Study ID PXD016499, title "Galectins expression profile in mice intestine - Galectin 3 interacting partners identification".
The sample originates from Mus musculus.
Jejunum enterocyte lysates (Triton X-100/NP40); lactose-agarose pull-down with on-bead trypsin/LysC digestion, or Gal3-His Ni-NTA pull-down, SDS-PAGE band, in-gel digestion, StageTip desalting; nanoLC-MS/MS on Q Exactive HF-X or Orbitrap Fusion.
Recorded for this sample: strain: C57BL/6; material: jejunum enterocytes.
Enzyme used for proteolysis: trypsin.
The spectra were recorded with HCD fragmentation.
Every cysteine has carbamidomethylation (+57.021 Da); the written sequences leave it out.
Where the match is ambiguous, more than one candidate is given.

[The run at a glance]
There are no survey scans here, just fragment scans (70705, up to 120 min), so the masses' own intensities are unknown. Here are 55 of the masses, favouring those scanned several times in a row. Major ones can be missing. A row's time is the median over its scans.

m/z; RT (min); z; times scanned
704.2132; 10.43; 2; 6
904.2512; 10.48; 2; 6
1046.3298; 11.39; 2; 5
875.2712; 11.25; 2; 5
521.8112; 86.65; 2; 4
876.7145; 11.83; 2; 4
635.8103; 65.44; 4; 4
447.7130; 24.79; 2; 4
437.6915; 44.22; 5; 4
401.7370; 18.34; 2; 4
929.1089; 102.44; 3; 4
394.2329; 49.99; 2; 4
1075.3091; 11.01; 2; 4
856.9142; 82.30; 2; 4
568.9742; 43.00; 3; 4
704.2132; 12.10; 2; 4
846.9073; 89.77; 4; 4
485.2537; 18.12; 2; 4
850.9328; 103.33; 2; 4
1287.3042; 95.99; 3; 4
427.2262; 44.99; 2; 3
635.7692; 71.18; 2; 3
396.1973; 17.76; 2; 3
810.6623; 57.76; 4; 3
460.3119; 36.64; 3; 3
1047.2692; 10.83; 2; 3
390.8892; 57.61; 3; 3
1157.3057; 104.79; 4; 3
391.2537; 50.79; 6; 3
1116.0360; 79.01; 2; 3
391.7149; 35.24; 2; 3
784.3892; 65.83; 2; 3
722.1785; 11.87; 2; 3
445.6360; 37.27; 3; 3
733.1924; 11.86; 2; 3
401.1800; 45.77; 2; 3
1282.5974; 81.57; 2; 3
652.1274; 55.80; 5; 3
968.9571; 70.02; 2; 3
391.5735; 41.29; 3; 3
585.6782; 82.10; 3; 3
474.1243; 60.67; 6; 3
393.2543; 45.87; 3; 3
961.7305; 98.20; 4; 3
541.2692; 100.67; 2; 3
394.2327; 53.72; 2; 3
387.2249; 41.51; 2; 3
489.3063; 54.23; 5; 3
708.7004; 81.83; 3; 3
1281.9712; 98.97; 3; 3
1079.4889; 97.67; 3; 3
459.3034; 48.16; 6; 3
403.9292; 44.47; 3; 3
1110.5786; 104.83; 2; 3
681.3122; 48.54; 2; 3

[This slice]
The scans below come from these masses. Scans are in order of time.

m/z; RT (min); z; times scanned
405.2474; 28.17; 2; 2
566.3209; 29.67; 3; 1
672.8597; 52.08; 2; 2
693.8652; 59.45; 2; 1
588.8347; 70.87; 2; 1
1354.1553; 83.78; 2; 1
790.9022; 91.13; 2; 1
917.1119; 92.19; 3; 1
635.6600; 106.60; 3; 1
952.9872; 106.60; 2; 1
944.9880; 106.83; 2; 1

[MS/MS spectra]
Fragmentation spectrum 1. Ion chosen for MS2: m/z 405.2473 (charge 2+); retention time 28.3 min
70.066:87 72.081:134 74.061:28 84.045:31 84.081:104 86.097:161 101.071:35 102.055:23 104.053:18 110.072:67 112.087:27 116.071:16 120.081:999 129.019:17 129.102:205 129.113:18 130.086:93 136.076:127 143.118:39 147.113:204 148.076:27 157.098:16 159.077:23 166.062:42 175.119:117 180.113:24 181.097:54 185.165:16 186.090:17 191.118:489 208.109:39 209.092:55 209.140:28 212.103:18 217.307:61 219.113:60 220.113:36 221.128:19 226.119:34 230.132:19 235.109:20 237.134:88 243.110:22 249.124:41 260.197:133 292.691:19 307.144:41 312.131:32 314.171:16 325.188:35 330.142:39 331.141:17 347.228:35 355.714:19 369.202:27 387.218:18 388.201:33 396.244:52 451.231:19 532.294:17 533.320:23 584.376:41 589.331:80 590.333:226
Assignments: 147.113 is y1, 260.197 is y2, 584.376 is y5, 292.691 is y5++, 226.119 is b2, 451.231 is b4, 129.102 is y1-H2O, 130.086 is y1-NH3, 208.109 is b2-H2O, 209.092 is b2-NH3, 532.294 is b5-H2O, 101.071 is a1, 396.244 is parent-H2O++, 325.188 is internal-PQV, 70.066 is imm(P), 72.081 is imm(V), 84.045 is imm(Q-NH3), 84.081 is imm(K-NH3), 86.097 is imm(L/I)
What it could be:
1) QPPQVLK 0.90

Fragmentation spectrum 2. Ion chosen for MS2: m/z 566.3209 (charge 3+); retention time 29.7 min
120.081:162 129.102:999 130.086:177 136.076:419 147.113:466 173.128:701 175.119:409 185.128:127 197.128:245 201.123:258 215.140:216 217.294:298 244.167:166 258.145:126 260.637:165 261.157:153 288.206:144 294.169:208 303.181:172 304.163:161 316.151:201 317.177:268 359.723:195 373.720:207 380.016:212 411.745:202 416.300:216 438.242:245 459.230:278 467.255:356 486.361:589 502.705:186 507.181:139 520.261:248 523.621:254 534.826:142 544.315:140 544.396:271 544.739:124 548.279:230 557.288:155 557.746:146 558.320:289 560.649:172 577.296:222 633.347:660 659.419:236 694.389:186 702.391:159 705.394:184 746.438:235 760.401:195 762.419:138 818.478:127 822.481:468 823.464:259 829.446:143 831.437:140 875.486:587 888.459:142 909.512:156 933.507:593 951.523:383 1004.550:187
Assignments: 147.113 is y1, 416.300 is y3, 544.396 is y4, 659.419 is y5, 822.481 is y6, 411.745 is y6++, 951.523 is y7, 702.391 is y11++, 294.169 is b2, 520.261 is b4, 260.637 is b4++, 633.347 is b5, 317.177 is b5++, 746.438 is b6, 373.720 is b6++, 875.486 is b7, 438.242 is b7++, 577.296 is b9++, 129.102 is y1-H2O, 130.086 is y1-NH3, 933.507 is y7-H2O, 467.255 is y7-H2O++, 560.649 is parent-NH3+++, 136.076 is imm(Y)
What it could be:
1) HRPELIEYDKLRK 0.99

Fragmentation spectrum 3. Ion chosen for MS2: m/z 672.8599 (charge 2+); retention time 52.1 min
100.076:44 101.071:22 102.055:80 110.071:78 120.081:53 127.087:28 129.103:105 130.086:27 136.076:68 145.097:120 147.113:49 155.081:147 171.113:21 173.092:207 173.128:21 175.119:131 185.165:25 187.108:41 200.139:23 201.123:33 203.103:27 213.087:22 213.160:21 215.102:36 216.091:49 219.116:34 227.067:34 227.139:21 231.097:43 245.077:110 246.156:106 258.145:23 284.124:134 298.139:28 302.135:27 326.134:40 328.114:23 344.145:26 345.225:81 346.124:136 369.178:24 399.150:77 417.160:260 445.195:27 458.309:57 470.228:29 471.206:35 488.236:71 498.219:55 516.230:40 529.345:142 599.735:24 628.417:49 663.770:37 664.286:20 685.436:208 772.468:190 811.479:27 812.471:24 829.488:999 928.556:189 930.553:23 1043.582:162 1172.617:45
Assignments: 175.119 is y1, 246.156 is y2, 345.225 is y3, 458.309 is y4, 529.345 is y5, 628.417 is y6, 685.436 is y7, 772.468 is y8, 829.488 is y9, 928.556 is y10, 1043.582 is y11, 1172.617 is y12, 173.092 is b2, 302.135 is b3, 417.160 is b4, 516.230 is b5, 811.479 is y9-H2O, 155.081 is b2-H2O, 284.124 is b3-H2O, 399.150 is b4-H2O, 498.219 is b5-H2O, 145.097 is a2, 488.236 is a5, 171.113 is internal-VA, 185.165 is internal-LV-CO, 187.108 is internal-DV-CO, 203.103 is internal-TE-CO, 213.087 is internal-TE-H2O, 213.160 is internal-LV, 215.102 is internal-DV, 227.067 is internal-ED-H2O, 231.097 is internal-TE, 245.077 is internal-ED, 326.134 is internal-EDV-H2O, 328.114 is internal-TED-H2O, 344.145 is internal-EDV, 346.124 is internal-TED, 445.195 is internal-TEDV, 102.055 is imm(E)
What it could be:
1) ATEDVGSGVALVAR 0.99

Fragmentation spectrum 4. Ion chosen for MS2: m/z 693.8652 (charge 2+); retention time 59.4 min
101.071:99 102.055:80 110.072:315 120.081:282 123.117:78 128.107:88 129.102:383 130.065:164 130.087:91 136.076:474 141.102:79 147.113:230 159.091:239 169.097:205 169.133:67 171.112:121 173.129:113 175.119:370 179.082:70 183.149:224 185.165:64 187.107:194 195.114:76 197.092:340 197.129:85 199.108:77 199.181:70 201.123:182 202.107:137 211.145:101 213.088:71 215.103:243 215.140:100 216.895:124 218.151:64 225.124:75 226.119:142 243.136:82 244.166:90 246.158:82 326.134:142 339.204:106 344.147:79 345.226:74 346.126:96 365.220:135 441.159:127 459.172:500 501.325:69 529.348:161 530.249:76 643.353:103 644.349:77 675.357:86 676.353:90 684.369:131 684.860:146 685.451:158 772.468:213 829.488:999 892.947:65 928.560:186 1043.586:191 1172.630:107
Compared with scan 3, this peptide measures about 42.01 Da heavier. Shared peaks include scan 3's y2, y3, y5, y8, y9, y10, y11 and y12. Shifted by that mass: scan 3's b2 to 215.103, b3 to 344.147, b4 to 459.172.
Assignments: 175.119 is y1, 246.158 is y2, 345.226 is y3, 529.348 is y5, 772.468 is y8, 829.488 is y9, 928.560 is y10, 1043.586 is y11, 1172.630 is y12, 215.103 is b2, 344.147 is b3, 459.172 is b4, 197.092 is b2-H2O, 326.134 is b3-H2O, 441.159 is b4-H2O, 187.107 is a2, 684.860 is parent-H2O++, 171.112 is internal-VA, 346.126 is internal-TED, 102.055 is imm(E)
What it could be:
1) (+42.01)-ATEDVGSGVALVAR 0.85
2) anything else 0.15

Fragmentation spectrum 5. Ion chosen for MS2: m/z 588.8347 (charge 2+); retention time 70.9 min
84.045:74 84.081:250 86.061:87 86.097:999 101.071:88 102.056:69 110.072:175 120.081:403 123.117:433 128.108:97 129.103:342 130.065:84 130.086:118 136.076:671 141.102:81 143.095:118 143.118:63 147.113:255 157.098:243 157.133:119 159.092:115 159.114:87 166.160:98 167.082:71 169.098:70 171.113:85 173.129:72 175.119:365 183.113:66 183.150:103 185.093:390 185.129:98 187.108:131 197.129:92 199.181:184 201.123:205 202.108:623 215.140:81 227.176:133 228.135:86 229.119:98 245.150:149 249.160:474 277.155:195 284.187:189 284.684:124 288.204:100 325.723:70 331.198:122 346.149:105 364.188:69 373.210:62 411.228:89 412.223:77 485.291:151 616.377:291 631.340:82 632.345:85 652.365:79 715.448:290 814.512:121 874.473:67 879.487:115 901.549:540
Assignments: 147.113 is y1, 411.228 is y3, 652.365 is y5, 879.487 is y7, 185.093 is b2, 412.223 is b4, 129.103 is y1-H2O, 130.086 is y1-NH3, 167.082 is b2-H2O, 86.061 is a1, 157.098 is a2, 84.045 is imm(Q-NH3), 84.081 is imm(K-NH3), 86.097 is imm(L/I), 101.071 is imm(Q), 136.076 is imm(Y)
What it could be:
1) (+42.01)-AAINLIQYTK 0.60
2) anything else 0.40

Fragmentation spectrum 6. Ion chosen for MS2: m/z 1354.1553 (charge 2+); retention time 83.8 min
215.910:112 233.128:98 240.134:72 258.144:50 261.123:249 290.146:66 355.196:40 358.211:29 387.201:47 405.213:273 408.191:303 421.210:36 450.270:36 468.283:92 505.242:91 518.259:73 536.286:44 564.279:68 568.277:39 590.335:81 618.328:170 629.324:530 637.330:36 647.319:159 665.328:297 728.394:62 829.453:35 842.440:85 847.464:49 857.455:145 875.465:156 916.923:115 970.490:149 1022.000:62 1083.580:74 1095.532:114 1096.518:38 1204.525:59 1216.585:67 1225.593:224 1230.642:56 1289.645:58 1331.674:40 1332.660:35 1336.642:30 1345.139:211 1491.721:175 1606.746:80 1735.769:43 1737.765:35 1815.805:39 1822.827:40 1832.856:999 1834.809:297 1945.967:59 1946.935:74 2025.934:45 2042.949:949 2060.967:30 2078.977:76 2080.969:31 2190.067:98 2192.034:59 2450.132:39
Assignments: 290.146 is y2, 629.324 is y5, 728.394 is y6, 842.440 is y7, 970.490 is y8, 1083.580 is y9, 1230.642 is y10, 1331.674 is y11, 1491.721 is y12, 1606.746 is y13, 1735.769 is y14, 1832.856 is y15, 916.923 is y15++, 2042.949 is y17, 1022.000 is y17++, 2190.067 is y18, 1095.532 is y18++, 2450.132 is y20, 1225.593 is y20++, 1289.645 is y21++, 258.144 is b2, 355.196 is b3, 518.259 is b4, 665.328 is b5, 875.465 is b7, 1216.585 is b10, 2078.977 is b17, 1815.805 is y15-NH3, 2025.934 is y17-NH3, 240.134 is b2-H2O, 647.319 is b5-H2O, 857.455 is b7-H2O, 2060.967 is b17-H2O, 637.330 is a5, 847.464 is a7, 1345.139 is parent-H2O++, 233.128 is internal-PY-CO, 261.123 is internal-PY, 358.211 is internal-FPI, 408.191 is internal-PYF, 505.242 is internal-PYFP, 536.286 is internal-KPYF, 618.328 is internal-PYFPI
What it could be:
1) EKPYFPIPEDCTFIQNVPLEDR 0.99

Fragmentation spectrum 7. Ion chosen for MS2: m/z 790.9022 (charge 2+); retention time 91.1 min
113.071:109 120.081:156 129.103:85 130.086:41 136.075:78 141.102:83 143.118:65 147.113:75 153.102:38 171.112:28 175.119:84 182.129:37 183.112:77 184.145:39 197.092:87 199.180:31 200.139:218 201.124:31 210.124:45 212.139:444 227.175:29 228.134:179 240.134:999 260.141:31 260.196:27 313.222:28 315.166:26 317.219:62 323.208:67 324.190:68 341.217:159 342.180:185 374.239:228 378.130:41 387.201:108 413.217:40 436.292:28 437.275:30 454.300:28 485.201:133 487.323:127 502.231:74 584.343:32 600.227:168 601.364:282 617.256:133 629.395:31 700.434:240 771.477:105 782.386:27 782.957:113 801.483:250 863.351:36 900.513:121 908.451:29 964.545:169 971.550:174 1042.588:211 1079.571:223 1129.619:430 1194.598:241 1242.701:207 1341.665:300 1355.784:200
Assignments: 147.113 is y1, 260.196 is y2, 317.219 is y3, 374.239 is y4, 487.323 is y5, 601.364 is y6, 700.434 is y7, 801.483 is y8, 964.545 is y9, 1079.571 is y10, 1194.598 is y11, 1341.665 is y12, 240.134 is b2, 387.201 is b3, 502.231 is b4, 617.256 is b5, 129.103 is y1-H2O, 130.086 is y1-NH3, 584.343 is y6-NH3, 485.201 is b4-NH3, 600.227 is b5-NH3, 863.351 is b7-H2O, 212.139 is a2, 782.386 is parent-NH3++, 143.118 is internal-LG-CO, 171.112 is internal-LG, 183.112 is internal-TV-H2O, 200.139 is internal-NL-CO, 201.124 is internal-TV, 228.134 is internal-NL, 315.166 is internal-TVN, 341.217 is internal-LGGL, 378.130 is internal-FDD, 120.081 is imm(F), 136.075 is imm(Y)
What it could be:
1) (+26.02)-VNFDDYTVNLGGLK 0.85
2) anything else 0.15

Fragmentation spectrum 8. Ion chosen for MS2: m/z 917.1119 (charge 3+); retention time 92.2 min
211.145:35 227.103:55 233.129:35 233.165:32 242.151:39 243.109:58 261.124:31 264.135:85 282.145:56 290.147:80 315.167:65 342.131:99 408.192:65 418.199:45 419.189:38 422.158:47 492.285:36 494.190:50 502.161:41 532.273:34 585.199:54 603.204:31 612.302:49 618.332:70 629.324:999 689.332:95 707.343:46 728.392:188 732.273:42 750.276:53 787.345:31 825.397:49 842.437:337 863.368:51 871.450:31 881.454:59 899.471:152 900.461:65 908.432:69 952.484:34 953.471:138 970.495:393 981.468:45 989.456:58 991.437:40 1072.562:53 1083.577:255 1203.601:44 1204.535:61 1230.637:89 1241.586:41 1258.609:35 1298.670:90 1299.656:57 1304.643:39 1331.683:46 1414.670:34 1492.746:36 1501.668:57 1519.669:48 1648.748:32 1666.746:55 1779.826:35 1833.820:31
Relative to scan 6, this peptide measures about 42.02 Da heavier. The peaks in common include scan 6's y2, y5, y6, y7, y8, y9, y10 and y11. Shifted by that mass: that scan's b5 to 707.343, b10 to 1258.609.
Assignments: 290.147 is y2, 419.189 is y3, 532.273 is y4, 629.324 is y5, 315.167 is y5++, 728.392 is y6, 842.437 is y7, 970.495 is y8, 1083.577 is y9, 1230.637 is y10, 1331.683 is y11, 707.343 is b5, 1258.609 is b10, 1519.669 is b12, 1666.746 is b13, 1779.826 is b14, 612.302 is y5-NH3, 952.484 is y8-H2O, 953.471 is y8-NH3, 282.145 is b2-H2O, 689.332 is b5-H2O, 899.471 is b7-H2O, 900.461 is b7-NH3, 1241.586 is b10-NH3, 1501.668 is b12-H2O, 1648.748 is b13-H2O, 211.145 is internal-PI, 227.103 is internal-PE, 233.129 is internal-PY-CO, 242.151 is internal-IQ, 243.109 is internal-QN, 261.124 is internal-PY, 342.131 is internal-PED, 408.192 is internal-PYF, 502.161 is internal-PEDC, 603.204 is internal-PEDCT, 618.332 is internal-PYFPI, 750.276 is internal-PEDCTF
What it could be:
1) (+42.01)-EKPYFPIPEDCTFIQNVPLEDR 0.85
2) anything else 0.15

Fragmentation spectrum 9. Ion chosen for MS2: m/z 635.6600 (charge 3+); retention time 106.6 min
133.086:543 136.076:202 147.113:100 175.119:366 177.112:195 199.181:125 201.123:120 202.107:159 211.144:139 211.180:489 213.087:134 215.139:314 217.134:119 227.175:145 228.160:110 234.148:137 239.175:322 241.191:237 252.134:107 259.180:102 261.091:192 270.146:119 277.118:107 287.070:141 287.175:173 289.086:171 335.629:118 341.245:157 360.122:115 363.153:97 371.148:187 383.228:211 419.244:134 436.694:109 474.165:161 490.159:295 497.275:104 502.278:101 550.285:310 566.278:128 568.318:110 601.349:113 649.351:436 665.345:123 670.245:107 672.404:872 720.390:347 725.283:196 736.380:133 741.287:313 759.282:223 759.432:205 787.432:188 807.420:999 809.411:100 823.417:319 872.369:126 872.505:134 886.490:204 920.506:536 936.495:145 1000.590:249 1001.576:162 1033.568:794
Assignments: 175.119 is y1, 419.244 is y3, 550.285 is y4, 649.351 is y5, 720.390 is y6, 807.420 is y7, 920.506 is y8, 289.086 is b2, 360.122 is b3, 474.165 is b4, 670.245 is b6-H2O, 741.287 is b7-H2O, 261.091 is a2
What it could be:
1) (+42.01)-DMANP(+15.99)TALLLSAVMMLR 0.80
2) (+42.01)-DM(+15.99)ANPTALLLSAVMMLR 0.05

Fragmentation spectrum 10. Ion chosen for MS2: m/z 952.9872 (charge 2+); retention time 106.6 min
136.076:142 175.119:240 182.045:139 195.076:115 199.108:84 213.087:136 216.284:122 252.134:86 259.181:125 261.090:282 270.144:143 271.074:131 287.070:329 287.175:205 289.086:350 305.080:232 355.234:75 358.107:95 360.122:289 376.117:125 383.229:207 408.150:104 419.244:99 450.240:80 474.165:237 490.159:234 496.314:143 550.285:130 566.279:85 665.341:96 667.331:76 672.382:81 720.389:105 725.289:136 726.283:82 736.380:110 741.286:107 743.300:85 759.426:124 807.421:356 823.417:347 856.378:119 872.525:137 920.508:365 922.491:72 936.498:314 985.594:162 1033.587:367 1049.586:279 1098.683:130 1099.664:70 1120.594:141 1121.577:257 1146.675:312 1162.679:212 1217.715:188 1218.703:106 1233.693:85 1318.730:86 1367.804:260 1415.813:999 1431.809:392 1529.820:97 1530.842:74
Assignments: 175.119 is y1, 419.244 is y3, 550.285 is y4, 720.389 is y6, 807.421 is y7, 920.508 is y8, 1033.587 is y9, 1146.675 is y10, 1217.715 is y11, 1415.813 is y13, 305.080 is b2, 376.117 is b3, 490.159 is b4, 287.070 is b2-H2O, 358.107 is b3-H2O, 741.286 is b7-H2O, 1121.577 is b11-CH4SO, 252.134 is internal-PTA-H2O, 270.144 is internal-PTA, 383.229 is internal-PTAL, 496.314 is internal-PTALL
What it could be:
1) (+42.01)-DM(+15.99)ANPTALLLSAVMMLR 0.70
2) (+42.01)-DMANPTALLLSAVM(+15.99)MLR 0.15
3) anything else 0.15

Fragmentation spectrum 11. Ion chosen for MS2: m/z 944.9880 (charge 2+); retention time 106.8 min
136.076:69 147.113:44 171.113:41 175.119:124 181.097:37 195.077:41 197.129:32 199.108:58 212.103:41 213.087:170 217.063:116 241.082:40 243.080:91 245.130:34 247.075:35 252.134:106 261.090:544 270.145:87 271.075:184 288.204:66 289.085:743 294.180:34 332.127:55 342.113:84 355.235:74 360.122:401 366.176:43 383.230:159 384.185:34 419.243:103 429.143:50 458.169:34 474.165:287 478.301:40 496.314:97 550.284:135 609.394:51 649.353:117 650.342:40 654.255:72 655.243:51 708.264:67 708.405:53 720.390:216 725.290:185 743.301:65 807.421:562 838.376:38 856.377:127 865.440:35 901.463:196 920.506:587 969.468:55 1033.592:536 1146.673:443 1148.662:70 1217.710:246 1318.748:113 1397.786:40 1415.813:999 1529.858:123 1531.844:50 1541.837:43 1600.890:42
Assignments: 175.119 is y1, 288.204 is y2, 419.243 is y3, 550.284 is y4, 649.353 is y5, 720.390 is y6, 807.421 is y7, 920.506 is y8, 1033.592 is y9, 1146.673 is y10, 1217.710 is y11, 1318.748 is y12, 1415.813 is y13, 708.405 is y13++, 1529.858 is y14, 1600.890 is y15, 289.085 is b2, 360.122 is b3, 474.165 is b4, 743.301 is b7, 969.468 is b9, 271.075 is b2-H2O, 342.113 is b3-H2O, 654.255 is b6-H2O, 655.243 is b6-NH3, 725.290 is b7-H2O, 838.376 is b8-H2O, 261.090 is a2, 332.127 is a3, 171.113 is internal-AV, 181.097 is internal-PT-H2O, 199.108 is internal-PT, 212.103 is internal-NP, 245.130 is internal-ML, 252.134 is internal-PTA-H2O, 270.145 is internal-PTA, 383.230 is internal-PTAL, 384.185 is internal-ANPT, 496.314 is internal-PTALL, 609.394 is internal-PTALLL
What it could be:
1) (+42.01)-DMANPTALLLSAVMMLR 0.45
2) anything else 0.55

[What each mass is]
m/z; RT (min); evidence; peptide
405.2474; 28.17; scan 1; QPPQVLK
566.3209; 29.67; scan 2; HRPELIEYDKLRK
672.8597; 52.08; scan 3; ATEDVGSGVALVAR
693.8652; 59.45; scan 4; (+42.01)-ATEDVGSGVALVAR
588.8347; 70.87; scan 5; (+42.01)-AAINLIQYTK (uncertain)
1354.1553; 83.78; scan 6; EKPYFPIPEDCTFIQNVPLEDR
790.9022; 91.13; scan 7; (+26.02)-VNFDDYTVNLGGLK
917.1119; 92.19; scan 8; (+42.01)-EKPYFPIPEDCTFIQNVPLEDR
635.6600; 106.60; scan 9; (+42.01)-DMANP(+15.99)TALLLSAVMMLR (site uncertain)
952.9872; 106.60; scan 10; (+42.01)-DM(+15.99)ANPTALLLSAVMMLR (site uncertain)
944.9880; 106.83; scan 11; (+42.01)-DMANPTALLLSAVMMLR (only a guess)